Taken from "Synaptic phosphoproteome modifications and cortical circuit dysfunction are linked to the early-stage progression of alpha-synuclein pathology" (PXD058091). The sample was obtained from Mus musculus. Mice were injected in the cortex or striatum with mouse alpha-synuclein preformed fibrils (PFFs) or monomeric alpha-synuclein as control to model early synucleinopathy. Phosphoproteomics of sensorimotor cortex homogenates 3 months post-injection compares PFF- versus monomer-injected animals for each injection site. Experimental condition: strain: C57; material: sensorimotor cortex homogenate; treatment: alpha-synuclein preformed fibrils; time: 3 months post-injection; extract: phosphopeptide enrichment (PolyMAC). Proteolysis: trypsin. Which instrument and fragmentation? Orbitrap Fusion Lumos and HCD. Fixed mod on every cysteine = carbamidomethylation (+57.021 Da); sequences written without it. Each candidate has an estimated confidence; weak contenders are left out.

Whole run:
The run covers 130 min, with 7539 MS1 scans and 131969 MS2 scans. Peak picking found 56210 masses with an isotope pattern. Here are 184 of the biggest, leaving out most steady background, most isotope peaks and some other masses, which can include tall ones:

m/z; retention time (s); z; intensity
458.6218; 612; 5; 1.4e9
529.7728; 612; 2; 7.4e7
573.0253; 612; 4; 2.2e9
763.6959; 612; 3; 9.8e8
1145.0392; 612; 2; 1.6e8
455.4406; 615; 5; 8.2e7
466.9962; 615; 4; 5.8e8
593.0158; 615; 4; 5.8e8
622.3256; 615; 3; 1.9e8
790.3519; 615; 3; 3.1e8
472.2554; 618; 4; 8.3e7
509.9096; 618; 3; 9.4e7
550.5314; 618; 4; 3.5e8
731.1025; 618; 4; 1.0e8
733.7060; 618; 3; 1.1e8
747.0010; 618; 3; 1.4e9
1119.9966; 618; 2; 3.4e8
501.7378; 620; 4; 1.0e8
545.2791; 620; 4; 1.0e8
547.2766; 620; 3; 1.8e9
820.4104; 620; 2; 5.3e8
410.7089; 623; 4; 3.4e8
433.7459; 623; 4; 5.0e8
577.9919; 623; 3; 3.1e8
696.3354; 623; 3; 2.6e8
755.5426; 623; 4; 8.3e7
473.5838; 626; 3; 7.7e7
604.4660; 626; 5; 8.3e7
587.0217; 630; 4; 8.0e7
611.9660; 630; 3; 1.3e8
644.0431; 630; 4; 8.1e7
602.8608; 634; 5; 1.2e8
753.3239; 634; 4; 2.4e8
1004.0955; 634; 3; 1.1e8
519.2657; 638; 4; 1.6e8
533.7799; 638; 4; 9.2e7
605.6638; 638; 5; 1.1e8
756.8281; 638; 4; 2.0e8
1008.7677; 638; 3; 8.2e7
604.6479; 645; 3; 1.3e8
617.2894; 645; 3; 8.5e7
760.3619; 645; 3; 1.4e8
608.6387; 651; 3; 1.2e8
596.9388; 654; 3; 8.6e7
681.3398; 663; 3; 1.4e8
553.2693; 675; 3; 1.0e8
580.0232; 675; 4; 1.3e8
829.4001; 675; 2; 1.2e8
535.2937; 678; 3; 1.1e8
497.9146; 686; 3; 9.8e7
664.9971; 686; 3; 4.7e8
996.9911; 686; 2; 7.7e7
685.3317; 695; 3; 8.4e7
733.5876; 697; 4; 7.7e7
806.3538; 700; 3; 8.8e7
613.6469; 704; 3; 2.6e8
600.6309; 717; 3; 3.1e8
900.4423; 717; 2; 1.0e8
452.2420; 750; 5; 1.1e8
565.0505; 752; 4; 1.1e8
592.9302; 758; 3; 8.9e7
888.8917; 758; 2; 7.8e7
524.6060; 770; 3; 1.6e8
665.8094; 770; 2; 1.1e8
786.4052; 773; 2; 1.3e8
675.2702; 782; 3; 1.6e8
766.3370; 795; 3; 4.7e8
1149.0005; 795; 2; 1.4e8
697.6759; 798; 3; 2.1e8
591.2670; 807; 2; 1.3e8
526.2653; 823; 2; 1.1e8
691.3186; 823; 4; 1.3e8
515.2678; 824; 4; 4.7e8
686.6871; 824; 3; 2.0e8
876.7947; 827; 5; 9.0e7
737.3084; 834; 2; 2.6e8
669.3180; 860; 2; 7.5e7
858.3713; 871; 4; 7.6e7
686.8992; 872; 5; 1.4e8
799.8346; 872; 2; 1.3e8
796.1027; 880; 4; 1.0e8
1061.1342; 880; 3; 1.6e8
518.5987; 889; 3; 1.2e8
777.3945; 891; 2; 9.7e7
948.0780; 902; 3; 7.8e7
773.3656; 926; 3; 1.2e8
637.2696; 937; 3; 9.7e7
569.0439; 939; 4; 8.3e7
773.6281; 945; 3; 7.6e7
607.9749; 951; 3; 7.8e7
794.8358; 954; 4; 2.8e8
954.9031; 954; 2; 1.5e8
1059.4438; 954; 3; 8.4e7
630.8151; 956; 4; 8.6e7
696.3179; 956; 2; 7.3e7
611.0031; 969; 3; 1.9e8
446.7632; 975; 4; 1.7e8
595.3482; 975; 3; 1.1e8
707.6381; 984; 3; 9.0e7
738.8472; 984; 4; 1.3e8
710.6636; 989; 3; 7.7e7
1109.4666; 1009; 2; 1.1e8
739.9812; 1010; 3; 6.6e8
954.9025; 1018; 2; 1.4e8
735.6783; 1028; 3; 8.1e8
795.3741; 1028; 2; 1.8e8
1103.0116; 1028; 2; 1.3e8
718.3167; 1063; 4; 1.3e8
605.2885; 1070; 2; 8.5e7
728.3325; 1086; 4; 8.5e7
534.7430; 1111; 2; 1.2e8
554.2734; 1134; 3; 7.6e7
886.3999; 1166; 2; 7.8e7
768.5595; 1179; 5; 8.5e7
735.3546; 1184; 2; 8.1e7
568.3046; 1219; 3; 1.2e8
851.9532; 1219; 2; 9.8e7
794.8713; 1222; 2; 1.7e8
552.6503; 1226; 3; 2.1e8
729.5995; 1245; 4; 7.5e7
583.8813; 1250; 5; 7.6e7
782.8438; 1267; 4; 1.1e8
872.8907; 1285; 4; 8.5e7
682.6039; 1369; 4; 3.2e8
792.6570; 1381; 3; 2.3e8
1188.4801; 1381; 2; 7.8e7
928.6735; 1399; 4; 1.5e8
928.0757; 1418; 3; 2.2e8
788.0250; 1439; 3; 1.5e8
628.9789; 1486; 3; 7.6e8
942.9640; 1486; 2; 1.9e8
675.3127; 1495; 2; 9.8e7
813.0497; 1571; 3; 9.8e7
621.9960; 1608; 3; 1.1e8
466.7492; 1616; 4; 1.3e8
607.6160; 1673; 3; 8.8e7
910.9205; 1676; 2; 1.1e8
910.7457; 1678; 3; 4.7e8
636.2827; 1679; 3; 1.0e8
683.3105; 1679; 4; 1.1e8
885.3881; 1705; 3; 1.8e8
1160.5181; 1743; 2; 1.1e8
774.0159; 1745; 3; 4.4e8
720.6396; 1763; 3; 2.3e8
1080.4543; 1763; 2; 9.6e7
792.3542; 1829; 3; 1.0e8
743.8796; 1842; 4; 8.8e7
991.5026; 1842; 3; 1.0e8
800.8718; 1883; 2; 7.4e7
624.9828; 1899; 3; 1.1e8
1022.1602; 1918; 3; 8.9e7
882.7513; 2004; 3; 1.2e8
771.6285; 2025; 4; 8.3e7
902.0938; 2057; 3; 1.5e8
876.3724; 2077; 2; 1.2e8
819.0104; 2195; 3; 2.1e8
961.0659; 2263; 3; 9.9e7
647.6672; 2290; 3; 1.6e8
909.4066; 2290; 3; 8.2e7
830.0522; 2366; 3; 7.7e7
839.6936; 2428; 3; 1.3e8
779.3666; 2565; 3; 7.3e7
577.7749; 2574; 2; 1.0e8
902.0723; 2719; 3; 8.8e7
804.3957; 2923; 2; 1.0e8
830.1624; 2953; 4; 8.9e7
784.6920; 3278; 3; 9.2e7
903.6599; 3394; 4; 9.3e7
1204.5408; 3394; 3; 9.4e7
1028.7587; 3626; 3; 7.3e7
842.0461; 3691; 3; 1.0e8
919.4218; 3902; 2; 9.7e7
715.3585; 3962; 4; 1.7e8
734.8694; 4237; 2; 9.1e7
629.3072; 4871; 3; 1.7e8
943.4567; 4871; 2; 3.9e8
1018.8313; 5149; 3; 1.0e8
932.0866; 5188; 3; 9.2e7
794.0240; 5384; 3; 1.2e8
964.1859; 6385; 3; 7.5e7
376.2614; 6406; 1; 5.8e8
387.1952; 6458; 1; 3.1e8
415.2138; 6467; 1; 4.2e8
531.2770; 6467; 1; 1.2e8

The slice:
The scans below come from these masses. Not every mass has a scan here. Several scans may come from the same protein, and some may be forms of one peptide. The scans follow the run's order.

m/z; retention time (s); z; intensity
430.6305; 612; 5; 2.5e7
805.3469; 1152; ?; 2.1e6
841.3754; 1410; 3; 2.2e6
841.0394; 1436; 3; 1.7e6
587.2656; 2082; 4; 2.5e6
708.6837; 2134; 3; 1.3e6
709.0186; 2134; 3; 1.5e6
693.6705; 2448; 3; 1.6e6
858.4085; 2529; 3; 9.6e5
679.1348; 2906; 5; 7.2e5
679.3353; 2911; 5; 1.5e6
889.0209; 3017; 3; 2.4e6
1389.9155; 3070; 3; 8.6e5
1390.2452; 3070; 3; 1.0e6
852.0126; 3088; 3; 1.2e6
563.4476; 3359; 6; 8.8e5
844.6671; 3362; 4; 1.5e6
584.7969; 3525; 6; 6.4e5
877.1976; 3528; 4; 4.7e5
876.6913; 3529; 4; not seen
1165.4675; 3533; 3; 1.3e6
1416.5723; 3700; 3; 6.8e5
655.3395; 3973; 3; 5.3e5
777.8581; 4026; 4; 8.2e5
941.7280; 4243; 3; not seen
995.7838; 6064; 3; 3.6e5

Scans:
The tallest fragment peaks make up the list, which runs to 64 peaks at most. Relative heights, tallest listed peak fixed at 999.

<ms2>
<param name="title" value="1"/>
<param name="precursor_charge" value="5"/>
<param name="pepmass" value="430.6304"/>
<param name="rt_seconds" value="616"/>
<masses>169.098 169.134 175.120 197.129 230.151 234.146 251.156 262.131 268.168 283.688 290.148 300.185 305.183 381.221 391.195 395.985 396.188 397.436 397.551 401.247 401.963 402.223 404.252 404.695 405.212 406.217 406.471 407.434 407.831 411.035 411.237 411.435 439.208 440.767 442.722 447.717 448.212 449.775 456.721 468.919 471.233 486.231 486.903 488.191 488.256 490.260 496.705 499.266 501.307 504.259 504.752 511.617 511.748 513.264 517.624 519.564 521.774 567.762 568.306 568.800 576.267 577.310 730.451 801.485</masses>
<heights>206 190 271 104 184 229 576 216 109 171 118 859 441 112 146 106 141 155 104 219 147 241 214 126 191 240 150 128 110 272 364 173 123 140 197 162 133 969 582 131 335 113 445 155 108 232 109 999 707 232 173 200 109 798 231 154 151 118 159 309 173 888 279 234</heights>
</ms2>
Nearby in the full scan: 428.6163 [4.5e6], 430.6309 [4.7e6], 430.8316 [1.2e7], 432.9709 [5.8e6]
Peak labels:
* 234.146 = y2
* 305.183 = y3
* 404.252 = y4
* 501.307 = y5
* 251.156 = y5(2+)
* 730.451 = y7
* 801.485 = y8
* 401.247 = y8(2+)
* 449.775 = y9(2+)
* 300.185 = y9(3+)
* 471.233 = b4
* 440.767 = y9-H2O(2+)
* 456.721 = b8-H3PO4(2+)
* 496.705 = b8-H2O(2+)
* 513.264 = b9-H3PO4(2+)
* 577.310 = b10-H3PO4(2+)
* 411.035 = precursor-H3PO4(5+)
* 169.098 = int PA
* 169.134 = int PV-CO
* 197.129 = int PV
* 230.151 = int TK
* 268.168 = int PVA
* 411.237 = precursor-H3PO4(5+) isotope
* 411.435 = precursor-H3PO4(5+) 2nd isotope
Best match: QRADS(+79.97)RESLKPATKPVASK
Match confidence: low, 55%
Close rivals: QRADSRES(+79.97)LKPATKPVASK - low, 45%
Positional isomers that this scan does not fully resolve.
From: Microtubule-associated protein 1B (Map1b, P14873)

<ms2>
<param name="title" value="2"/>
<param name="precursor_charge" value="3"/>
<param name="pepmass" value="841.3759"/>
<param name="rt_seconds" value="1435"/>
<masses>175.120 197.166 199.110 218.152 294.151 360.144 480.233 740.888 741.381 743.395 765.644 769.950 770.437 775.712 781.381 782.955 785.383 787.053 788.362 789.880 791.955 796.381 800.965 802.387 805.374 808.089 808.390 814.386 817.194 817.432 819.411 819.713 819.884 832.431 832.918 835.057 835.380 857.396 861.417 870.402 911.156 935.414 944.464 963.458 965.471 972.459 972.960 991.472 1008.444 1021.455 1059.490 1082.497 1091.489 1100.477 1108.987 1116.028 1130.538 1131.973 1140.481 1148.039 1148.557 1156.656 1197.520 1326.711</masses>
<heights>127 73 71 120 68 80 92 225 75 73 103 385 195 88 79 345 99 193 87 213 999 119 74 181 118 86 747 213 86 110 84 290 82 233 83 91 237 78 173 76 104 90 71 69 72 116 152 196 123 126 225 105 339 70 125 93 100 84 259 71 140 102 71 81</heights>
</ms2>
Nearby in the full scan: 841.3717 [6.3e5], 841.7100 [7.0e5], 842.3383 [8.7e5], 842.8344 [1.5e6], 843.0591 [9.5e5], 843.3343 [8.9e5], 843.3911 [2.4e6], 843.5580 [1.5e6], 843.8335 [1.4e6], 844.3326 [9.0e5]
Peak labels:
* 294.151 = y2
* 480.233 = y3
* 1140.481 = y19(2+)
* 819.884 = b14(2+)
* 1021.455 = b18(2+)
* 1091.489 = y19-H3PO4(2+)
* 1131.973 = y19-NH3(2+)
* 1148.039 = y20-H3PO4(2+)
* 972.459 = b18-H3PO4(2+)
* 808.390 = precursor-H3PO4(3+)
* 819.713 = precursor-CH4SO(3+)
* 835.057 = precursor-H2O(3+)
* 835.380 = precursor-NH3(3+)
* 972.960 = b18-H3PO4(2+) isotope
Best match: KIAELEEERSQGS(+79.97)TSNSDWM(+15.99)K isolated at M+1
Match confidence: very low, 30%
Close rivals: KIAELEEERS(+79.97)QGSTSNSDWM(+15.99)K isolated at M+1 - very low, 20%; KIAELEEERSQGST(+79.97)SNSDWM(+15.99)K isolated at M+1 - very low, 15%
Positional isomers that this scan does not fully resolve.
From: Microtubule-associated protein 1B (Map1b, P14873), if the peptide is right

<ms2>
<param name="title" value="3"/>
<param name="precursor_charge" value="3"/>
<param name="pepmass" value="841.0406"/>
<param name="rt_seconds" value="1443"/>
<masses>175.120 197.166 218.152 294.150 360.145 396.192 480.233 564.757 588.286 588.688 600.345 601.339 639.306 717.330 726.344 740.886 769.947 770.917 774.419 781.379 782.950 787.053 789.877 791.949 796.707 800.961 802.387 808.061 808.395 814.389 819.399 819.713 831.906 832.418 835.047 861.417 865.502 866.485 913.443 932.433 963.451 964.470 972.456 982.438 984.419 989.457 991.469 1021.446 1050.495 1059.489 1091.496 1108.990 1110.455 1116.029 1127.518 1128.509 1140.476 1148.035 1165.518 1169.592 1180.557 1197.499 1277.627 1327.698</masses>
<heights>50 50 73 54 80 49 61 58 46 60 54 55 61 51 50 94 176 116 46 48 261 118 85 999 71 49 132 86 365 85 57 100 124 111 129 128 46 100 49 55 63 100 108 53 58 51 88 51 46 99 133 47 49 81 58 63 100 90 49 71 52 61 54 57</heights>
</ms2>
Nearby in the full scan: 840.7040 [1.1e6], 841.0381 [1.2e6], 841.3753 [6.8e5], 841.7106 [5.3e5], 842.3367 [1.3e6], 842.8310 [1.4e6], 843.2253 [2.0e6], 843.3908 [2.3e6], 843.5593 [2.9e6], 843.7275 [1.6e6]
Peak labels:
* 294.150 = y2
* 480.233 = y3
* 984.419 = y8
* 1140.476 = y19(2+)
* 1021.446 = b18(2+)
* 1110.455 = y10-H3PO4
* 1091.496 = y19-H3PO4(2+)
* 1148.035 = y20-H3PO4(2+)
* 972.456 = b18-H3PO4(2+)
* 808.395 = precursor-H3PO4(3+)
* 819.713 = precursor-CH4SO(3+)
* 835.047 = precursor-H2O(3+)
Best match: KIAELEEERSQGS(+79.97)TSNSDWM(+15.99)K
Match confidence: low, 60%
Close rivals: KIAELEEERS(+79.97)QGSTSNSDWM(+15.99)K - very low, 15%; KIAELEEERSQGSTS(+79.97)NSDWM(+15.99)K - very low, 5%
Positional isomers that this scan does not fully resolve.
From: Microtubule-associated protein 1B (Map1b, P14873)

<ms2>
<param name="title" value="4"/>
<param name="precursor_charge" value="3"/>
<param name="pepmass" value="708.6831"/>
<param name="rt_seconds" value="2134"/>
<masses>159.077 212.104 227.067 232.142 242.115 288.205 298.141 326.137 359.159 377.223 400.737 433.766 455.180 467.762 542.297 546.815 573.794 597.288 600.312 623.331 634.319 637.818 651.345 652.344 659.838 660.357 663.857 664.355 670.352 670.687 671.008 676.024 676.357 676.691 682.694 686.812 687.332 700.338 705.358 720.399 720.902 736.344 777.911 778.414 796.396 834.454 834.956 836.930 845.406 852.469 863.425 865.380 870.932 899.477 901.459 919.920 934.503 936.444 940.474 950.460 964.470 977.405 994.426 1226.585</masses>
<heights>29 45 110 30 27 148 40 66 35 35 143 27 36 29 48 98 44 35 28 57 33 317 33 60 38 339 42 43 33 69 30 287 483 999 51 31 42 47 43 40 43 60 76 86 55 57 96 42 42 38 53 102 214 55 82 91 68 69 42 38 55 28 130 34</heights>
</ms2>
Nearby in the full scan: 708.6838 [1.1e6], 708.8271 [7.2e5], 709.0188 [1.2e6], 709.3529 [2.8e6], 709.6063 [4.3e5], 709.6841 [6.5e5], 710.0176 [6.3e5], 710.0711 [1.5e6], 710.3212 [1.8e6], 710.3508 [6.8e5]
Peak labels:
* 400.737 = y7(2+)
* 159.077 = b2
* 359.159 = b4
* 700.338 = b7
* 542.297 = y10-H3PO4(2+)
* 663.857 = y12-H3PO4(2+)
* 720.399 = y13-H3PO4(2+)
* 777.911 = y14-H3PO4(2+)
* 834.454 = y15-H3PO4(2+)
* 934.503 = y17-H3PO4(2+)
* 212.104 = b3-H2O
* 1226.585 = b12-H3PO4
* 940.474 = b18-H3PO4(2+)
* 676.024 = precursor-H3PO4(3+)
* 664.355 = y12-H3PO4(2+) isotope
* 676.357 = precursor-H3PO4(3+) isotope
* 676.691 = precursor-H3PO4(3+) 2nd isotope
* 720.902 = y13-H3PO4(2+) isotope
* 778.414 = y14-H3PO4(2+) isotope
* 834.956 = y15-H3PO4(2+) isotope
Best match: ASAELDIKDVS(+79.97)DERLSPAK
Match confidence: medium, 65%
Close rivals: ASAELDIKDVSDERLS(+79.97)PAK - very low, 20%
Positional isomers that this scan does not fully resolve.
From: Microtubule-associated protein 1B (Map1b, P14873)

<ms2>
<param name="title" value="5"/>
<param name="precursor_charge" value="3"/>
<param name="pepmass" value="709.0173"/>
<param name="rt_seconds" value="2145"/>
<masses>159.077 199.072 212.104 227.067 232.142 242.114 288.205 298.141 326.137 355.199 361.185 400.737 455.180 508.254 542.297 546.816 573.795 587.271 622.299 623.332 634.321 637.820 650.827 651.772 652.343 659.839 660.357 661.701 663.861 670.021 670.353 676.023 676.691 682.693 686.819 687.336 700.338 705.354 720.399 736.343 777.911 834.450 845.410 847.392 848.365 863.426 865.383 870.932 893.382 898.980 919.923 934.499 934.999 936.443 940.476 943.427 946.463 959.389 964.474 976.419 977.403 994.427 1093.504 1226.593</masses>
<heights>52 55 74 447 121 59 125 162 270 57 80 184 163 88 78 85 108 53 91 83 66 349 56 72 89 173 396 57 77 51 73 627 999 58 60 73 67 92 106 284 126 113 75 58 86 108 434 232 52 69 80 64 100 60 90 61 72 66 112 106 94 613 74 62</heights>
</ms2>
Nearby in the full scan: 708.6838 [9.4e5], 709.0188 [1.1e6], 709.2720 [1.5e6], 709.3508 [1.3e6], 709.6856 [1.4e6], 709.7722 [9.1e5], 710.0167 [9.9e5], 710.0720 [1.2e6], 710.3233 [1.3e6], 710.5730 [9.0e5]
Peak labels:
* 400.737 = y7(2+)
* 159.077 = b2
* 587.271 = b6
* 700.338 = b7
* 542.297 = y10-H3PO4(2+)
* 663.861 = y12-H3PO4(2+)
* 720.399 = y13-H3PO4(2+)
* 777.911 = y14-H3PO4(2+)
* 834.450 = y15-H3PO4(2+)
* 898.980 = y16-H3PO4(2+)
* 934.499 = y17-H3PO4(2+)
* 212.104 = b3-H2O
* 1226.593 = b12-H3PO4
* 940.476 = b18-H3PO4(2+)
* 676.023 = precursor-H3PO4(3+)
* 934.999 = y17-H3PO4(2+) isotope
Best match: ASAELDIKDVS(+79.97)DERLSPAK isolated at M+1
Match confidence: fairly high, 90%
Close rivals: ASAELDIKDVSDERLS(+79.97)PAK isolated at M+1 - very low, 5%
Positional isomers that this scan does not fully resolve.
From: Microtubule-associated protein 1B (Map1b, P14873)

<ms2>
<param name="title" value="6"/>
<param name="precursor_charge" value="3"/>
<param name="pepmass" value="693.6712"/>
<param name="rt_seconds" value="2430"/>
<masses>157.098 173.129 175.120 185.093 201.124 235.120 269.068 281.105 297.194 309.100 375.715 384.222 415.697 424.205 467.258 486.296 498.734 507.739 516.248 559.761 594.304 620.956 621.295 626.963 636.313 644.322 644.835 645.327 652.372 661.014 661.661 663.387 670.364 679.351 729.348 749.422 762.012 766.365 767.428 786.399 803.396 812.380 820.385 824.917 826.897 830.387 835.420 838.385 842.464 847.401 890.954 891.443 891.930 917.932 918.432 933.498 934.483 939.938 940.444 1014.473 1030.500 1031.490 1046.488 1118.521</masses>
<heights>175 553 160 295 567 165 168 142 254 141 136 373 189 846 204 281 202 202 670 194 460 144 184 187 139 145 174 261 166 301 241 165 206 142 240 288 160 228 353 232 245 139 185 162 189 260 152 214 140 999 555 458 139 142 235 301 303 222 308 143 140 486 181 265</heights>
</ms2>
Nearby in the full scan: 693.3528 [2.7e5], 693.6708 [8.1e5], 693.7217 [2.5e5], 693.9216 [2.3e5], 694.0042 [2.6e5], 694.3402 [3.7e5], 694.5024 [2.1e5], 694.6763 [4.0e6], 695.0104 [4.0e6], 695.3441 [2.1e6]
Peak labels:
* 486.296 = y4
* 847.401 = y7
* 424.205 = y7(2+)
* 1031.490 = y9
* 516.248 = y9(2+)
* 1118.521 = y10
* 559.761 = y10(2+)
* 939.938 = y17(2+)
* 626.963 = y17(3+)
* 201.124 = b2
* 652.372 = y6-H3PO4
* 749.422 = y7-H3PO4
* 467.258 = y9-H3PO4(2+)
* 507.739 = y9-NH3(2+)
* 890.954 = y17-H3PO4(2+)
* 663.387 = b7-H3PO4
* 830.387 = b8-H2O
* 375.715 = b8-H3PO4(2+)
* 415.697 = b8-H2O(2+)
* 1030.500 = b10-H2O
* 173.129 = a2
* 661.014 = precursor-H3PO4(3+)
* 157.098 = int SP-CO
* 185.093 = int SP
* 297.194 = int PAK
* 940.444 = y17(2+) isotope
Best match: LSPAKS(+79.97)PSLSPSPPS(+79.97)PIEK
Match confidence: medium, 80%
Close rivals: LSPAKSPS(+79.97)LSPSPPS(+79.97)PIEK - very low, 5%
Positional isomers that this scan does not fully resolve.
From: Microtubule-associated protein 1B (Map1b, P14873)

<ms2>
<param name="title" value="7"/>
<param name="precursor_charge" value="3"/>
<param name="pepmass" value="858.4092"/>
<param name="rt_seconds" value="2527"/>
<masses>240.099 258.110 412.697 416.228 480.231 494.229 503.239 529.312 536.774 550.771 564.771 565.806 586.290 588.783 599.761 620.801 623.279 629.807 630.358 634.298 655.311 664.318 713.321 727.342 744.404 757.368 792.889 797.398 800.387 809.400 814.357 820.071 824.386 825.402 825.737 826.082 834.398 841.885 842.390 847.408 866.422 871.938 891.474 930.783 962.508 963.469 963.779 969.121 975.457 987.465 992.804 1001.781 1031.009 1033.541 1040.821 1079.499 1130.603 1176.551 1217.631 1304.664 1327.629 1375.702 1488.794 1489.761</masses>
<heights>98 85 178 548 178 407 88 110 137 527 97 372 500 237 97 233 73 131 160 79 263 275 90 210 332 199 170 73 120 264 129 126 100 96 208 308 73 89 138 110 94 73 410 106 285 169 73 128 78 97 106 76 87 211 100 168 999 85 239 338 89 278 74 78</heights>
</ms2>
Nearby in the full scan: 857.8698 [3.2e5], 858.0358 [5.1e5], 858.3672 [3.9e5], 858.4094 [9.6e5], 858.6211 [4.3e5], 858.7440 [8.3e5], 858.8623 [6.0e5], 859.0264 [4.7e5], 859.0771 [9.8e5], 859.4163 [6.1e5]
Peak labels:
* 416.228 = y4
* 529.312 = y5
* 630.358 = y6
* 744.404 = y7
* 891.474 = y8
* 962.508 = y9
* 1033.541 = y10
* 1130.603 = y11
* 565.806 = y11(2+)
* 1217.631 = y12
* 1304.664 = y13
* 1375.702 = y14
* 1488.794 = y15
* 599.761 = b10(2+)
* 841.885 = b16(2+)
* 1079.499 = b20(2+)
* 503.239 = b5-H3PO4
* 824.386 = b8-H3PO4
* 412.697 = b8-H3PO4(2+)
* 494.229 = b9-H3PO4(2+)
* 550.771 = b10-H3PO4(2+)
* 586.290 = b11-H3PO4(2+)
* 629.807 = b12-H3PO4(2+)
* 757.368 = b15-H3PO4(2+)
* 792.889 = b16-H3PO4(2+)
* 866.422 = b17-H3PO4(2+)
* 825.737 = precursor-H3PO4(3+)
* 842.390 = b16(2+) isotope
Best match: AS(+79.97)PQHSPHYLASSPAAFNTLPSGR
Match confidence: low, 55%
Close rivals: ASPQHS(+79.97)PHYLASSPAAFNTLPSGR - low, 45%
Positional isomers that this scan does not fully resolve.
From: Nuclear pore membrane glycoprotein 210 (Nup210, Q9QY81)

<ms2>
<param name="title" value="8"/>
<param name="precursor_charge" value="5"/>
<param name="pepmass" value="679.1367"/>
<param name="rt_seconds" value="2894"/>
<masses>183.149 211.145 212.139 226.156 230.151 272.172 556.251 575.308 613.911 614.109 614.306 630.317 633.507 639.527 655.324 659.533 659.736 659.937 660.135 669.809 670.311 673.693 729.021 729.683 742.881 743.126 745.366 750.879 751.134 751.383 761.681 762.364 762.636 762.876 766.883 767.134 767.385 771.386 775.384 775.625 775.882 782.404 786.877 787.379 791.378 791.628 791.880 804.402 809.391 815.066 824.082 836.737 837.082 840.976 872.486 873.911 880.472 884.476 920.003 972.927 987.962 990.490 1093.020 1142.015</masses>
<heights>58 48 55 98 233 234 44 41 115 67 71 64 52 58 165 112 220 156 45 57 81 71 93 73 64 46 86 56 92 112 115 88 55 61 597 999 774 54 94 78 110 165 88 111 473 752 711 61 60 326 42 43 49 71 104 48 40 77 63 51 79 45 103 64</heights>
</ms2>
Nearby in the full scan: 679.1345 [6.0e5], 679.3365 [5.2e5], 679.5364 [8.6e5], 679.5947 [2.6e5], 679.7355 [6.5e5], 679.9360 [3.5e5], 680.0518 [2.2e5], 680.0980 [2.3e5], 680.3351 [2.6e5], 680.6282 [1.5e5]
Peak labels:
* 575.308 = y5
* 1142.015 = y18(2+)
* 761.681 = y18(3+)
* 836.737 = y20(3+)
* 230.151 = b2
* 884.476 = b8
* 873.911 = y14-H3PO4(2+)
* 987.962 = y16-H3PO4(2+)
* 1093.020 = y18-H3PO4(2+)
* 212.139 = b2-H2O
* 767.385 = b7-H2O
* 659.533 = precursor-H3PO4(5+)
* 659.736 = precursor-H3PO4(5+) isotope
* 659.937 = precursor-H3PO4(5+) 2nd isotope
* 660.135 = precursor-H3PO4(5+) 3rd isotope
Best match: TKPSSHFVPKPIEVCM(+15.99)YREPS(+79.97)LHEIGEK
Match confidence: low, 55%
From: Fibroblast growth factor 12 (Fgf12, P61329), if the peptide is right

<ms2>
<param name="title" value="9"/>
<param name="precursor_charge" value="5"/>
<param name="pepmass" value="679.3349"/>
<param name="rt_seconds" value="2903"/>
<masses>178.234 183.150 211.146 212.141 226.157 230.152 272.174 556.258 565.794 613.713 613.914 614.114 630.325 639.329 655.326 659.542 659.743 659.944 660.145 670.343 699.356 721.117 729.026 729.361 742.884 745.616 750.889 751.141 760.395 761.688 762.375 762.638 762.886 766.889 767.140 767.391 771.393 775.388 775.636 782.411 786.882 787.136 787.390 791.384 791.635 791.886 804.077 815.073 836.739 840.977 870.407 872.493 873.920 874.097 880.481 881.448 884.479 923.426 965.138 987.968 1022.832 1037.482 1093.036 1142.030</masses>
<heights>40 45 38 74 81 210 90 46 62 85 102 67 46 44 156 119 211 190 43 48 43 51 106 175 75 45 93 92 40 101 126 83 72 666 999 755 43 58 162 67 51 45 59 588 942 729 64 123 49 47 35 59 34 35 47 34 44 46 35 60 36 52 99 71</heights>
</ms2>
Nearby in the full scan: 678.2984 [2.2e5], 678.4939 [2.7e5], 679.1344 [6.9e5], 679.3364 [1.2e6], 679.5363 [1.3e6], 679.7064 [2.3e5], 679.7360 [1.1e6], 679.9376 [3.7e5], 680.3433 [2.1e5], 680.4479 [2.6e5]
Peak labels: none
Best match: no reliable match

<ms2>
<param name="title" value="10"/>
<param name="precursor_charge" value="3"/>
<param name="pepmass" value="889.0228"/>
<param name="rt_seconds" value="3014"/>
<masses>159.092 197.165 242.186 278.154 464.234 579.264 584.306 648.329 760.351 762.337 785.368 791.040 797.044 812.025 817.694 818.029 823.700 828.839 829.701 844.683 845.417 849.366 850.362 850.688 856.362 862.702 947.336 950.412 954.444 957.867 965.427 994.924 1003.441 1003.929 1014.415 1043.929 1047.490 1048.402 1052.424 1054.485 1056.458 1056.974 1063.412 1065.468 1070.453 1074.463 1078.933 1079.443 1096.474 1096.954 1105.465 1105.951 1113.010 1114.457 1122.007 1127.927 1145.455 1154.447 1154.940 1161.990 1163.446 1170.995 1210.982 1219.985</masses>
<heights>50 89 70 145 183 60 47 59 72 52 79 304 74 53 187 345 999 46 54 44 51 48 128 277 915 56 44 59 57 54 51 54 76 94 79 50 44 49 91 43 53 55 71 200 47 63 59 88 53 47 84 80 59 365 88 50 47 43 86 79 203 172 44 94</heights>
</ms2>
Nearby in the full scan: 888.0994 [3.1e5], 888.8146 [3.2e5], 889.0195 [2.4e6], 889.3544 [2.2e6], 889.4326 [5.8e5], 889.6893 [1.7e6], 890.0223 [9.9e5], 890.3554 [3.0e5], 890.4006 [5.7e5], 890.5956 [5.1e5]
Peak labels:
* 278.154 = y2
* 464.234 = y3
* 579.264 = y4
* 947.336 = y7
* 242.186 = b2
* 849.366 = y7-H3PO4
* 950.412 = y8-H3PO4
* 1063.412 = y17-H3PO4(2+)
* 1127.927 = y18-H3PO4(2+)
* 1163.446 = y19-H3PO4(2+)
* 1219.985 = y20-H3PO4(2+)
* 584.306 = b10-H3PO4(2+)
* 648.329 = b11-H3PO4(2+)
* 760.351 = b13-H3PO4(2+)
* 1052.424 = b18-H3PO4(2+)
* 1145.455 = b19-H3PO4(2+)
* 1210.982 = b20-H3PO4(2+)
* 856.362 = precursor-H3PO4(3+)
* 159.092 = imm. W
Best match: KIAELEEERS(+79.97)QGS(+79.97)TSNS(+79.97)DWMK
Match confidence: medium, 70%
Close rivals: KIAELEEERS(+79.97)QGS(+79.97)TS(+79.97)NSDWMK - very low, 30%
Positional isomers that this scan does not fully resolve.
From: Microtubule-associated protein 1B (Map1b, P14873)

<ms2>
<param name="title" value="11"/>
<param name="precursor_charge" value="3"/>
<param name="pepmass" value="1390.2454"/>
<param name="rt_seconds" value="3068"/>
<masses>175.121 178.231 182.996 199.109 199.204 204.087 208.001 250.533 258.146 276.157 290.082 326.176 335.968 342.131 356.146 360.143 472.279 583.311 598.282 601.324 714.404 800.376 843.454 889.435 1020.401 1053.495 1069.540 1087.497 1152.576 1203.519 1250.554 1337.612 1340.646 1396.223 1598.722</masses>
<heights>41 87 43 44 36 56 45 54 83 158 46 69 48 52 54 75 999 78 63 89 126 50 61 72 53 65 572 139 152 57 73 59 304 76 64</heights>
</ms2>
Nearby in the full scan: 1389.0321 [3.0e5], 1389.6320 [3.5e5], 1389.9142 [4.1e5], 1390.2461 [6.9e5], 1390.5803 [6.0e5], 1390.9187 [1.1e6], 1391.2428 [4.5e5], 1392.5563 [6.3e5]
Peak labels:
* 276.157 = y2
* 472.279 = y4
* 601.324 = y5
* 714.404 = y6
* 843.454 = y7
* 1069.540 = y9
* 1250.554 = y10
* 1020.401 = y17(2+)
* 360.143 = b3
* 889.435 = b9
* 258.146 = y2-H2O
* 583.311 = y5-H2O
* 1152.576 = y10-H3PO4
* 342.131 = b3-H2O
* 800.376 = b8-H2O
* 1087.497 = b11-H3PO4
* 1598.722 = b16-H3PO4
* 290.082 = int EC
* 356.146 = int PEE
Best match: ETEVSKGSAES(+79.97)PDEGITTTEGEGECEQT(+79.97)PEELEPVEK isolated at M+1
Match confidence: medium, 65%
From: Microtubule-associated protein 1B (Map1b, P14873), if the peptide is right

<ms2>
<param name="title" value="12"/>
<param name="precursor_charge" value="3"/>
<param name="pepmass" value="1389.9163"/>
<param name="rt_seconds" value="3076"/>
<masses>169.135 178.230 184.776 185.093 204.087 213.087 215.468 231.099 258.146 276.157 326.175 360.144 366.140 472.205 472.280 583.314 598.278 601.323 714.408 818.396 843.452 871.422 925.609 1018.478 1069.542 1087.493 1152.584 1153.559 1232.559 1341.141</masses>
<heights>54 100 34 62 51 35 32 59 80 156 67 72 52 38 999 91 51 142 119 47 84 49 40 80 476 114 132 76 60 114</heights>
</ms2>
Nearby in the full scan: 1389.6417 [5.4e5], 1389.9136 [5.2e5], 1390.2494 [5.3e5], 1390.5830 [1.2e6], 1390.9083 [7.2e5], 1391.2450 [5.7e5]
Peak labels:
* 276.157 = y2
* 472.280 = y4
* 601.323 = y5
* 714.408 = y6
* 843.452 = y7
* 1069.542 = y9
* 231.099 = b2
* 360.144 = b3
* 818.396 = b8
* 1018.478 = b10
* 258.146 = y2-H2O
* 583.314 = y5-H2O
* 1152.584 = y10-H3PO4
* 1232.559 = y10-H2O
* 213.087 = b2-H2O
* 871.422 = b9-H2O
* 1087.493 = b11-H3PO4
* 326.175 = int EPV
* 598.278 = int PEELE
Best match: ETEVSKGSAES(+79.97)PDEGITTTEGEGECEQT(+79.97)PEELEPVEK
Match confidence: medium, 65%
From: Microtubule-associated protein 1B (Map1b, P14873), if the peptide is right

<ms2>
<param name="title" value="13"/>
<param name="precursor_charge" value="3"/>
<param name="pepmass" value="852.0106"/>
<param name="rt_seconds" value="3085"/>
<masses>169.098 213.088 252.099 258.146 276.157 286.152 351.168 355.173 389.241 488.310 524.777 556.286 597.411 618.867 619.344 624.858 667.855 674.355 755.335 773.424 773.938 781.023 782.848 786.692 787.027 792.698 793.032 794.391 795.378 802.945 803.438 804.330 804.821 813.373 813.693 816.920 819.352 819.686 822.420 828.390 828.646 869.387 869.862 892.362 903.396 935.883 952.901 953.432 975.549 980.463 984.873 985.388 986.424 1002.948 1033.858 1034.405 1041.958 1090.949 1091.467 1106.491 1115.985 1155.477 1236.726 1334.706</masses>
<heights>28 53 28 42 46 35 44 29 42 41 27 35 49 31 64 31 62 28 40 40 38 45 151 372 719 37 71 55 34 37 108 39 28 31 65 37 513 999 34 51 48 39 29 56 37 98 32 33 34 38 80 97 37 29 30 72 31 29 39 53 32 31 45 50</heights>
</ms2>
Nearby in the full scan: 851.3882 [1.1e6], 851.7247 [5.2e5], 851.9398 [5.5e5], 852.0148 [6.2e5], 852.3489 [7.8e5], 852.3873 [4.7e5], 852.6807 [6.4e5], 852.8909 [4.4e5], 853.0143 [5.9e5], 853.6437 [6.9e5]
Peak labels:
* 276.157 = y2
* 389.241 = y3
* 488.310 = y4
* 782.848 = y13(2+)
* 286.152 = b2
* 1033.858 = b17(2+)
* 258.146 = y2-H2O
* 355.173 = b3-H3PO4
* 892.362 = b8-H3PO4
* 804.330 = b14-H3PO4(2+)
* 984.873 = b17-H3PO4(2+)
* 1034.405 = b18-H3PO4(2+)
* 1090.949 = b19-H3PO4(2+)
* 1155.477 = b20-H3PO4(2+)
* 819.352 = precursor-H3PO4(3+)
* 819.686 = precursor-H3PO4(3+) isotope
Best match: RES(+79.97)VVS(+79.97)GDDRAEEDMDDVLEK
Match confidence: high, 99%
From: Microtubule-associated protein 1B (Map1b, P14873)

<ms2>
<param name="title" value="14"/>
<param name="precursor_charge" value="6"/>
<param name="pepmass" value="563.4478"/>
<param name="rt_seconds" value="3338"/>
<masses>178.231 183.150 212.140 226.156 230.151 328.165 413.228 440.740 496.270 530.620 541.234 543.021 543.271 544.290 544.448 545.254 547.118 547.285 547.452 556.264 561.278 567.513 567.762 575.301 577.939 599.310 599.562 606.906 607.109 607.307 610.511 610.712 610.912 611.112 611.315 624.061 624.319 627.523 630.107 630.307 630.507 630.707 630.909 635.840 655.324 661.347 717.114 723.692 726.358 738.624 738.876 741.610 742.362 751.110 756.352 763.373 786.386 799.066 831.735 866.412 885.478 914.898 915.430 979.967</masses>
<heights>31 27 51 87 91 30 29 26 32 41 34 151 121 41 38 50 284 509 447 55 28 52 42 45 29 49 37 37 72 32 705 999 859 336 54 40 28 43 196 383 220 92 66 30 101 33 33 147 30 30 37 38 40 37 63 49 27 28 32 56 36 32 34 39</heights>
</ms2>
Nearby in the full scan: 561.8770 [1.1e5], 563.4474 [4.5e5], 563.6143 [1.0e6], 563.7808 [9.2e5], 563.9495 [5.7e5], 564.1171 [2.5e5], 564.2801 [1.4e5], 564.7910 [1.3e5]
Peak labels:
* 575.301 = y5
* 413.228 = y7(2+)
* 545.254 = y9(2+)
* 914.898 = y14(2+)
* 756.352 = y18(3+)
* 230.151 = b2
* 496.270 = y9-H3PO4(2+)
* 915.430 = y15-H3PO4(2+)
* 979.967 = y16-H3PO4(2+)
* 212.140 = b2-H2O
* 547.118 = precursor-H3PO4(6+)
* 547.285 = precursor-H3PO4(6+) isotope
* 547.452 = precursor-H3PO4(6+) 2nd isotope
Best match: TKPSSHFVPKPIEVCMYREPS(+79.97)LHEIGEK
Match confidence: fairly high, 90%
From: Fibroblast growth factor 12 (Fgf12, P61329)

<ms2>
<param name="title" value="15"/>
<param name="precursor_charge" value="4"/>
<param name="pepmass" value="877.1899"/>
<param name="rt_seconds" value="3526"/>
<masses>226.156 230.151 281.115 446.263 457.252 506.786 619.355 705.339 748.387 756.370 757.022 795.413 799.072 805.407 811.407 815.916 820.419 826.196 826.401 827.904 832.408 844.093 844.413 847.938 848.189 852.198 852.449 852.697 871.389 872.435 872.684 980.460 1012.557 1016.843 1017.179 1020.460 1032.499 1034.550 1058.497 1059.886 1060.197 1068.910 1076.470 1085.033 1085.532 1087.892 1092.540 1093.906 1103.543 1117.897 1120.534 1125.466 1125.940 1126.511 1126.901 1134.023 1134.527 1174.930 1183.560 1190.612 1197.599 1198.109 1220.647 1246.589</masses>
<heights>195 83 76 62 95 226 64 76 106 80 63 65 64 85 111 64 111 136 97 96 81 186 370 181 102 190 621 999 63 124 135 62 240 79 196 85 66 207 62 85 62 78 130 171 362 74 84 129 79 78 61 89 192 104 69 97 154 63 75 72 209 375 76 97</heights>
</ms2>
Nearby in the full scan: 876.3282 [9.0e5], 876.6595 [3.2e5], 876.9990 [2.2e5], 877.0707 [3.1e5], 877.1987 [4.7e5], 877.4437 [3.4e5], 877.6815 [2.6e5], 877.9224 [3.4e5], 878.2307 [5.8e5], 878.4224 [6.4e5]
Peak labels:
* 446.263 = y4
* 1134.023 = y18(2+)
* 1246.589 = y20(2+)
* 230.151 = b2
* 457.252 = b8(2+)
* 1012.557 = b9
* 506.786 = b9(2+)
* 619.355 = b11(2+)
* 1085.033 = y18-H3PO4(2+)
* 1197.599 = y20-H3PO4(2+)
* 852.198 = precursor-H3PO4(4+)
* 872.435 = precursor-NH3(4+)
* 852.449 = precursor-H3PO4(4+) isotope
* 852.697 = precursor-H3PO4(4+) 2nd isotope
* 872.684 = precursor-NH3(4+) isotope
* 1085.532 = y18-H3PO4(2+) isotope
* 1134.527 = y18(2+) isotope
* 1198.109 = y20-H3PO4(2+) isotope
Best match: KTKPSSHFVPKPIEVCMYREPS(+79.97)LHEIGEK isolated at M+2
Match confidence: low, 50%
Close rivals: KTKPSSHFVPKPIEVCMY(+79.97)REPSLHEIGEK isolated at M+2 - very low, 10%
Positional isomers that this scan does not fully resolve.
From: Fibroblast growth factor 12 (Fgf12, P61329), if the peptide is right

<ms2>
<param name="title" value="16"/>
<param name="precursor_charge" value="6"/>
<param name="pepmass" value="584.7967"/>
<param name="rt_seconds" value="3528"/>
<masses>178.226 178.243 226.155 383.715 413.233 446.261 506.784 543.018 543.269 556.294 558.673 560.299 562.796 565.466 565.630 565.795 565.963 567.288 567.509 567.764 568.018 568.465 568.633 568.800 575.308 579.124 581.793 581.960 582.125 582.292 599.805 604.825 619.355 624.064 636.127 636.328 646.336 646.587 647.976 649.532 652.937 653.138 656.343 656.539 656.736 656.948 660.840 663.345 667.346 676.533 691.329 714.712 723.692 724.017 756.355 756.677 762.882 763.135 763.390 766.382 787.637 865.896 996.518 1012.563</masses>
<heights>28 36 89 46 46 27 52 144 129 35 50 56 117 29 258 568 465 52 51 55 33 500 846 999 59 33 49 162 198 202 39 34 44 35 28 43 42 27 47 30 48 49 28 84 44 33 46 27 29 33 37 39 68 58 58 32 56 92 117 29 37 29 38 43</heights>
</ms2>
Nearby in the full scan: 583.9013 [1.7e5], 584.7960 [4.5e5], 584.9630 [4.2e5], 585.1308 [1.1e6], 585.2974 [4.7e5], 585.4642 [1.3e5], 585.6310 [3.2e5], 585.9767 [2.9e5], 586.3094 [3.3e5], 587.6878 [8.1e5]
Relative to scan 14, the neutral mass is about 128.09 Da heavier. Shared peaks include that scan's y5, y7(2+) and y18(3+).
Peak labels:
* 446.261 = y4
* 575.308 = y5
* 413.233 = y7(2+)
* 756.355 = y18(3+)
* 383.715 = b7(2+)
* 1012.563 = b9
* 506.784 = b9(2+)
* 619.355 = b11(2+)
* 656.343 = b17(3+)
* 865.896 = y14-H3PO4(2+)
* 568.465 = precursor-H3PO4(6+)
* 581.793 = precursor-H2O(6+)
* 581.960 = precursor-NH3(6+)
* 568.633 = precursor-H3PO4(6+) isotope
* 568.800 = precursor-H3PO4(6+) 2nd isotope
* 582.125 = precursor-NH3(6+) isotope
* 582.292 = precursor-NH3(6+) 2nd isotope
Best match: KTKPSSHFVPKPIEVCMYREPS(+79.97)LHEIGEK
Match confidence: medium, 80%
Close rivals: KTKPSSHFVPKPIEVCMY(+79.97)REPSLHEIGEK - very low, 10%
Positional isomers that this scan does not fully resolve.
From: Fibroblast growth factor 12 (Fgf12, P61329)

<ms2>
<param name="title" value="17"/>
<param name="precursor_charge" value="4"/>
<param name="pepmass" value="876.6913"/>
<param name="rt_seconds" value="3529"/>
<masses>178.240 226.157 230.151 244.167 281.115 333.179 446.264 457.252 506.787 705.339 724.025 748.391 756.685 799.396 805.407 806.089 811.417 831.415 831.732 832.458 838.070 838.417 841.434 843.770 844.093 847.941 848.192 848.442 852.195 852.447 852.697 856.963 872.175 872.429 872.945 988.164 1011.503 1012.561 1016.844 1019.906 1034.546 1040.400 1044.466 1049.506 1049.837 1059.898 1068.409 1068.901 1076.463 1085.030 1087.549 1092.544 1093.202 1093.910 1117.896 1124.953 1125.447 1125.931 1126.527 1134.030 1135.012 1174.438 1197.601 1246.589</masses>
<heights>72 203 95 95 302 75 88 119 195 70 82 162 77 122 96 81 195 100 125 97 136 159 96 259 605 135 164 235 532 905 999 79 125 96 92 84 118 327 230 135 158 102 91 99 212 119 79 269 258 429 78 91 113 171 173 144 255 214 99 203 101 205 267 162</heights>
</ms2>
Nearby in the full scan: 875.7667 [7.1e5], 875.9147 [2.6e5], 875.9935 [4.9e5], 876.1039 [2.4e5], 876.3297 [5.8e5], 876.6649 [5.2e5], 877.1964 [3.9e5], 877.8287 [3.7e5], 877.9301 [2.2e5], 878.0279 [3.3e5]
Peak labels:
* 333.179 = y3
* 446.264 = y4
* 1134.030 = y18(2+)
* 1246.589 = y20(2+)
* 1049.506 = y26(3+)
* 230.151 = b2
* 457.252 = b8(2+)
* 1012.561 = b9
* 506.787 = b9(2+)
* 1085.030 = y18-H3PO4(2+)
* 1197.601 = y20-H3PO4(2+)
* 852.195 = precursor-H3PO4(4+)
* 872.429 = precursor-NH3(4+)
* 852.447 = precursor-H3PO4(4+) isotope
* 852.697 = precursor-H3PO4(4+) 2nd isotope
* 1049.837 = y26(3+) isotope
Best match: KTKPSSHFVPKPIEVCMYREPS(+79.97)LHEIGEK
Match confidence: medium, 80%
Close rivals: KTKPSSHFVPKPIEVCMY(+79.97)REPSLHEIGEK - very low, 5%
Positional isomers that this scan does not fully resolve.
From: Fibroblast growth factor 12 (Fgf12, P61329)

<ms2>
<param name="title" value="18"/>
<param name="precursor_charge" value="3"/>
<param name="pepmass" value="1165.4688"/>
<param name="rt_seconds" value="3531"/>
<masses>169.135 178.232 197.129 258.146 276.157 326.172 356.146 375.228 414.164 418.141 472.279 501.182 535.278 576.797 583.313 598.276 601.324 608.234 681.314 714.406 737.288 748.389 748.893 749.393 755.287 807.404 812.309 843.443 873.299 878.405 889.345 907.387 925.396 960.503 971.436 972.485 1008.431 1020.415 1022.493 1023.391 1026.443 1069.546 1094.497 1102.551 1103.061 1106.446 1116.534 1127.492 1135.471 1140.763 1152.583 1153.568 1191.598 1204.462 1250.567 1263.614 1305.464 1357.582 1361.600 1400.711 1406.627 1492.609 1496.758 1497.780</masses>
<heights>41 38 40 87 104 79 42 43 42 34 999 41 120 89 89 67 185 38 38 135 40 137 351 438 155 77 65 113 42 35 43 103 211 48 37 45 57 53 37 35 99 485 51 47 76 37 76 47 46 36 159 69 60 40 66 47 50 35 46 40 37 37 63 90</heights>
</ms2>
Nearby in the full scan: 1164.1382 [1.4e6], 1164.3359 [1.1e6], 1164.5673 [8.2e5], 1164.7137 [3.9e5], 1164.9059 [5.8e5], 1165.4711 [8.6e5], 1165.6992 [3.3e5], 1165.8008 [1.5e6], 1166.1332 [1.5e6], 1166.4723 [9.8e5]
Peak labels:
* 276.157 = y2
* 375.228 = y3
* 472.279 = y4
* 601.324 = y5
* 714.406 = y6
* 843.443 = y7
* 972.485 = y8
* 1069.546 = y9
* 535.278 = y9(2+)
* 1250.567 = y10
* 1020.415 = y17(2+)
* 1135.471 = y19(2+)
* 258.146 = y2-H2O
* 583.313 = y5-H2O
* 1152.583 = y10-H3PO4
* 576.797 = y10-H3PO4(2+)
* 1361.600 = y11-NH3
* 878.405 = y15-H3PO4(2+)
* 971.436 = y17-H3PO4(2+)
* 414.164 = b5-H3PO4
* 755.287 = b8-H3PO4
* 812.309 = b9-H3PO4
* 925.396 = b10-H3PO4
* 1026.443 = b11-H3PO4
* 1127.492 = b12-H3PO4
* 1357.582 = b14-H3PO4
* 169.135 = int PV-CO
* 197.129 = int PV
* 326.172 = int EPV
* 356.146 = int PEE
* 418.141 = int CEQ
* 598.276 = int PEELE
Best match: GSAES(+79.97)PDEGITTTEGEGECEQT(+79.97)PEELEPVEK
Match confidence: fairly high, 85%
Close rivals: GS(+79.97)AESPDEGITTTEGEGECEQT(+79.97)PEELEPVEK - very low, 10%
Positional isomers that this scan does not fully resolve.
From: Microtubule-associated protein 1B (Map1b, P14873)

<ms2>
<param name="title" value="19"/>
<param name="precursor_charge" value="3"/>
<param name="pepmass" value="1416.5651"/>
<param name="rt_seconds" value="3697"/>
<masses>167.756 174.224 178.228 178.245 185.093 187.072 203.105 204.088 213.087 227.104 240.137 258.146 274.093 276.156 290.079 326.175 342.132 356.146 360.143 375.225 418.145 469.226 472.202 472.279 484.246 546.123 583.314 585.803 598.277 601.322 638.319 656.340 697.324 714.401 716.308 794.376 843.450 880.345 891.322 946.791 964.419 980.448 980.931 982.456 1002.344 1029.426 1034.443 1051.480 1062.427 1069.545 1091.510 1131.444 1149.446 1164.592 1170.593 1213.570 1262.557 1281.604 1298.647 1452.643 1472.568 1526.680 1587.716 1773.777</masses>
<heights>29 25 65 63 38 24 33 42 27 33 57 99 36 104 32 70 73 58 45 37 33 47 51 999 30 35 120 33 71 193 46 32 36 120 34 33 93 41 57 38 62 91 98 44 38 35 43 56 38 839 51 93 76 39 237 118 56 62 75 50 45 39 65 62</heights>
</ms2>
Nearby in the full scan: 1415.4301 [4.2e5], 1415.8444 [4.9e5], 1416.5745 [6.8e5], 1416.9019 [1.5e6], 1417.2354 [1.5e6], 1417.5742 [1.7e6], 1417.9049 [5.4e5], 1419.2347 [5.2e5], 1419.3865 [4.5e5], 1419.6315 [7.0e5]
Peak labels:
* 276.156 = y2
* 375.225 = y3
* 472.279 = y4
* 601.322 = y5
* 714.401 = y6
* 843.450 = y7
* 1069.545 = y9
* 1170.593 = y10
* 585.803 = y10(2+)
* 1298.647 = y11
* 1587.716 = y13
* 794.376 = y13(2+)
* 1773.777 = y15
* 360.143 = b3
* 258.146 = y2-H2O
* 583.314 = y5-H2O
* 1281.604 = y11-NH3
* 213.087 = b2-H2O
* 342.132 = b3-H2O
* 880.345 = b8-H3PO4
* 203.105 = a2
* 187.072 = int EG
* 227.104 = int PE
* 290.079 = int EC
* 326.175 = int EPV
* 356.146 = int PEE
* 598.277 = int PEELE
Best match: ETEVS(+79.97)KGS(+79.97)AES(+79.97)PDEGITTTEGEGECEQTPEELEPVEK
Match confidence: very low, 25%
Close rivals: ETEVS(+79.97)KGSAES(+79.97)PDEGIT(+79.97)TTEGEGECEQTPEELEPVEK - very low, 10%; ETEVS(+79.97)KGSAES(+79.97)PDEGITTT(+79.97)EGEGECEQTPEELEPVEK - very low, 10%; ETEVS(+79.97)KGSAES(+79.97)PDEGITT(+79.97)TEGEGECEQTPEELEPVEK - very low, 10%
Positional isomers that this scan does not fully resolve.
From: Microtubule-associated protein 1B (Map1b, P14873), if the peptide is right

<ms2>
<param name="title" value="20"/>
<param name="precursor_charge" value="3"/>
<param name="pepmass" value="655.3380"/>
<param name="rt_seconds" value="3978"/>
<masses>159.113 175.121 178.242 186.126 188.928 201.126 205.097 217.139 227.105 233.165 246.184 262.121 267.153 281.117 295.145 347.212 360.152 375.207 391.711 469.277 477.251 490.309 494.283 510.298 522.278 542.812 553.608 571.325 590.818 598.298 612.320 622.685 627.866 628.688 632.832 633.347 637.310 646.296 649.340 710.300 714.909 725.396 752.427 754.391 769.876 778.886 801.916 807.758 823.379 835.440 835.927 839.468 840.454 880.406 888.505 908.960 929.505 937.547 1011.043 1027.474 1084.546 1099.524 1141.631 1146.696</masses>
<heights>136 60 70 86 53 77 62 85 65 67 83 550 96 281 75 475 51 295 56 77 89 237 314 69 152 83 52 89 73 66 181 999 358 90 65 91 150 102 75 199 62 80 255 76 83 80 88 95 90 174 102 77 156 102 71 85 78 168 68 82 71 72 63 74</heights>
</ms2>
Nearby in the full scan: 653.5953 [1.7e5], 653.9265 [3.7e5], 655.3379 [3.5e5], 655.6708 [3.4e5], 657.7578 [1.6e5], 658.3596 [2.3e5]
Peak labels:
* 246.184 = y2
* 510.298 = y4
* 752.427 = y6
* 937.547 = y8
* 469.277 = y8(2+)
* 542.812 = y9(2+)
* 1141.631 = y10
* 571.325 = y10(2+)
* 627.866 = y11(2+)
* 710.300 = b6
* 823.379 = b7
* 880.406 = b8
* 1027.474 = b9
* 612.320 = b6-H3PO4
* 725.396 = b7-H3PO4
* 391.711 = b8-H3PO4(2+)
* 929.505 = b9-H3PO4
* 769.876 = b14-NH3(2+)
* 622.685 = precursor-H3PO4(3+)
* 649.340 = precursor-H2O(3+)
* 262.121 = int GFG
* 375.207 = int IGFG
Best match: RAS(+79.97)LSDIGFGKLETYVK
Match confidence: low, 55%
Close rivals: RASLS(+79.97)DIGFGKLETYVK - very low, 30%
Positional isomers that this scan does not fully resolve.
From: Cyclin-dependent kinase 18 (Cdk18, Q04899)

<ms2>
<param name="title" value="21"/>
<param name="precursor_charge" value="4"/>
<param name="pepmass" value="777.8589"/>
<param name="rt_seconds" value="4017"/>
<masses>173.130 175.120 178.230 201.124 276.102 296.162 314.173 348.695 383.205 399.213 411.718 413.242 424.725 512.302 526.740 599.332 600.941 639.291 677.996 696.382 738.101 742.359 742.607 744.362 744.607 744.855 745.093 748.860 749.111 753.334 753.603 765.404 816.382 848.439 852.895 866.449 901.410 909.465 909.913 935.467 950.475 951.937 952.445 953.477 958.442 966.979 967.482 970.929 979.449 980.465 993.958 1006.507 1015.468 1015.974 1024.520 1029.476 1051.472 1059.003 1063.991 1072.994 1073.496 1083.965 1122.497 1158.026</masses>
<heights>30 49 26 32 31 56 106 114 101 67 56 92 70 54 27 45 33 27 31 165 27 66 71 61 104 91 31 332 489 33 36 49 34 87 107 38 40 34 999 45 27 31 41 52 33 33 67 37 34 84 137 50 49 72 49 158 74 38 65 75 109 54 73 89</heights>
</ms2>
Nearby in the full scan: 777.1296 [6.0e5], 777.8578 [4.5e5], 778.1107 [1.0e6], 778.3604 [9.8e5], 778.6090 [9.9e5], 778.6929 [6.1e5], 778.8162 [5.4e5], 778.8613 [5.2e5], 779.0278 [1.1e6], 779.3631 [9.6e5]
Peak labels:
* 175.120 = y1
* 399.213 = y3
* 512.302 = y4
* 599.332 = y5
* 696.382 = y6
* 348.695 = y6(2+)
* 1051.472 = y9
* 1122.497 = y10
* 951.937 = y19(2+)
* 753.334 = y22(3+)
* 765.404 = y7-H3PO4
* 383.205 = y7-H3PO4(2+)
* 866.449 = y8-H3PO4
* 953.477 = y9-H3PO4
* 1024.520 = y10-H3PO4
* 967.482 = y20-H3PO4(2+)
* 952.445 = y19(2+) isotope
Best match: AT(+79.97)VVVEATEPEPSGSIGNPAASTS(+79.97)PSLSHR
Match confidence: medium, 65%
Close rivals: ATVVVEAT(+79.97)EPEPSGSIGNPAASTS(+79.97)PSLSHR - very low, 20%
Positional isomers that this scan does not fully resolve.
From: Microtubule-associated protein 1B (Map1b, P14873)

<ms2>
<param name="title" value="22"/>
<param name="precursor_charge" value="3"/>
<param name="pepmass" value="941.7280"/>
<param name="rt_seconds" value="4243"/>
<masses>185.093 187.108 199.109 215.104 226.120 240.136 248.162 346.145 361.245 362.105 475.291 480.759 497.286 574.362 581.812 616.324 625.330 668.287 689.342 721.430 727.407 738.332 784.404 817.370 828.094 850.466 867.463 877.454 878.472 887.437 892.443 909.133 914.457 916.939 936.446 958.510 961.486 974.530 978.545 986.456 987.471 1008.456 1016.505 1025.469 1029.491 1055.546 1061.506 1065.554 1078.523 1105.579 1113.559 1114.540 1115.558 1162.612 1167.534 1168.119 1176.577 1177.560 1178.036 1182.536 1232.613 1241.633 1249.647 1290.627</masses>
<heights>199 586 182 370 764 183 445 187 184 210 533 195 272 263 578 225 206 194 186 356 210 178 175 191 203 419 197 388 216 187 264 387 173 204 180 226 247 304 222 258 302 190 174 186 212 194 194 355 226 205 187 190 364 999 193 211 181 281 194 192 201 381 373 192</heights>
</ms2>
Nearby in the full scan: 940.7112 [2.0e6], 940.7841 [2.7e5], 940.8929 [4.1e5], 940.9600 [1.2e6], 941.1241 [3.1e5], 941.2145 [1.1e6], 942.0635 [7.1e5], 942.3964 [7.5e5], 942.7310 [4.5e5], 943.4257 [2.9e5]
Peak labels:
* 248.162 = y2
* 361.245 = y3
* 475.291 = y4
* 574.362 = y5
* 721.430 = y6
* 850.466 = y7
* 978.545 = y8
* 1065.554 = y9
* 1162.612 = y10
* 581.812 = y10(2+)
* 1249.647 = y11
* 625.330 = y11(2+)
* 215.104 = b2
* 346.145 = b3
* 480.759 = y8-H2O(2+)
* 1232.613 = y11-NH3
* 616.324 = y11-H2O(2+)
* 187.108 = a2
Best match: DVMSDET(+79.97)NNEETESPSQEFVNITK
Match confidence: low, 40%
Close rivals: DVMS(+79.97)DETNNEETESPSQEFVNITK - low, 40%; DVMSDETNNEET(+79.97)ESPSQEFVNITK - very low, 10%; DVMSDETNNEETES(+79.97)PSQEFVNITK - very low, 5%
Positional isomers that this scan does not fully resolve.
From: Microtubule-associated protein 1B (Map1b, P14873)

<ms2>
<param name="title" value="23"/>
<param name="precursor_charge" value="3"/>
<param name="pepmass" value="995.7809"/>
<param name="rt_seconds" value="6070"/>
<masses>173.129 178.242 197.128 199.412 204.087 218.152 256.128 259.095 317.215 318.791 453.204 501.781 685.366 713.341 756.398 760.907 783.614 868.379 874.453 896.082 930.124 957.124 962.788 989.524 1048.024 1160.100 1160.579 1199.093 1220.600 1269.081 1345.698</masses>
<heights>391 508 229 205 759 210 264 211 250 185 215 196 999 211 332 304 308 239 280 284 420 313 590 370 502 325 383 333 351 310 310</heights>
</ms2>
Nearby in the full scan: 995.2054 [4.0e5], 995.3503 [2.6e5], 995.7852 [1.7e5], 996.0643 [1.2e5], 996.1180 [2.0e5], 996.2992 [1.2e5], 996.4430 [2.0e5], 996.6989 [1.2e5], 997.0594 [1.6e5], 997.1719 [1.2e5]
Peak labels:
* 218.152 = y2
* 317.215 = y3
* 874.453 = y8
* 501.781 = y9(2+)
* 760.907 = y13(2+)
* 989.524 = y17(2+)
* 1160.100 = y20(2+)
* 962.788 = precursor-H3PO4(3+)
Best match: S(+79.97)LMSS(+79.97)PEDLTKDFEELKAEEIDVAK isolated at M+1
Match confidence: low, 55%
Close rivals: SLMS(+79.97)S(+79.97)PEDLTKDFEELKAEEIDVAK isolated at M+1 - very low, 15%; S(+79.97)LMS(+79.97)SPEDLTKDFEELKAEEIDVAK isolated at M+1 - very low, 15%
Positional isomers that this scan does not fully resolve.
From: Microtubule-associated protein 1B (Map1b, P14873)

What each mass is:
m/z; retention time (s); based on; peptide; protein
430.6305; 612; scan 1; QRADS(+79.97)RESLKPATKPVASK (site uncertain); Map1b
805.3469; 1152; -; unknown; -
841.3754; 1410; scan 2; KIAELEEERSQGS(+79.97)TSNSDWM(+15.99)K isolated at M+1 (only a guess); Map1b, if the peptide is right
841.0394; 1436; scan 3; KIAELEEERSQGS(+79.97)TSNSDWM(+15.99)K (site uncertain); Map1b
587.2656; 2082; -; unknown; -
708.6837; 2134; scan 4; ASAELDIKDVS(+79.97)DERLSPAK (site uncertain); Map1b
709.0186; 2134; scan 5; ASAELDIKDVS(+79.97)DERLSPAK isolated at M+1 (site uncertain); Map1b
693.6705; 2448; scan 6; LSPAKS(+79.97)PSLSPSPPS(+79.97)PIEK (site uncertain); Map1b
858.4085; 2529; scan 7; AS(+79.97)PQHSPHYLASSPAAFNTLPSGR (site uncertain); Nup210
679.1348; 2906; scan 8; TKPSSHFVPKPIEVCM(+15.99)YREPS(+79.97)LHEIGEK (uncertain); Fgf12, if the peptide is right
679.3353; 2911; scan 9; unknown; -
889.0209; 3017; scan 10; KIAELEEERS(+79.97)QGS(+79.97)TSNS(+79.97)DWMK (site uncertain); Map1b
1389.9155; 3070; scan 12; ETEVSKGSAES(+79.97)PDEGITTTEGEGECEQT(+79.97)PEELEPVEK (uncertain); Map1b, if the peptide is right
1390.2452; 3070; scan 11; ETEVSKGSAES(+79.97)PDEGITTTEGEGECEQT(+79.97)PEELEPVEK isolated at M+1 (uncertain); Map1b, if the peptide is right
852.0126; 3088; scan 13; RES(+79.97)VVS(+79.97)GDDRAEEDMDDVLEK; Map1b
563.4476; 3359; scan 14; TKPSSHFVPKPIEVCMYREPS(+79.97)LHEIGEK; Fgf12
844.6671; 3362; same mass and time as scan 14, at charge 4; TKPSSHFVPKPIEVCMYREPS(+79.97)LHEIGEK; Fgf12
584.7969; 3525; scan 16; KTKPSSHFVPKPIEVCMYREPS(+79.97)LHEIGEK (site uncertain); Fgf12
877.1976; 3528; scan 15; KTKPSSHFVPKPIEVCMYREPS(+79.97)LHEIGEK isolated at M+2 (only a guess); Fgf12, if the peptide is right
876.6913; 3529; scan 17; KTKPSSHFVPKPIEVCMYREPS(+79.97)LHEIGEK (site uncertain); Fgf12
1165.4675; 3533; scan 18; GSAES(+79.97)PDEGITTTEGEGECEQT(+79.97)PEELEPVEK (site uncertain); Map1b
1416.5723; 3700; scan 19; ETEVS(+79.97)KGS(+79.97)AES(+79.97)PDEGITTTEGEGECEQTPEELEPVEK (only a guess); Map1b, if the peptide is right
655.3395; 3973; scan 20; RAS(+79.97)LSDIGFGKLETYVK (site uncertain); Cdk18
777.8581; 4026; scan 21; AT(+79.97)VVVEATEPEPSGSIGNPAASTS(+79.97)PSLSHR (site uncertain); Map1b
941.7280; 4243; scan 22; DVMSDET(+79.97)NNEETESPSQEFVNITK (site uncertain); Map1b
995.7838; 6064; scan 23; S(+79.97)LMSS(+79.97)PEDLTKDFEELKAEEIDVAK isolated at M+1 (site uncertain); Map1b

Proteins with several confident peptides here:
- Scans 1, 3, 4, 5, 6, 10, 13, 18, 21, 22 and 23: 9 peptides of Microtubule-associated protein 1B (Map1b, P14873). These scans cover residues 2-31, 327-347, 537-555, 825-849, 884-914, 987-1007, 1138-1161 and 1232-1264 of its 2464 residues. Scans 2, 11, 12 and 19 may belong here too.
- Scans 14, 16 and 17: 2 peptides of Fibroblast growth factor 12 (Fgf12, P61329). These scans cover residues 191-219 of its 243 residues. Scans 8 and 15 may belong here too.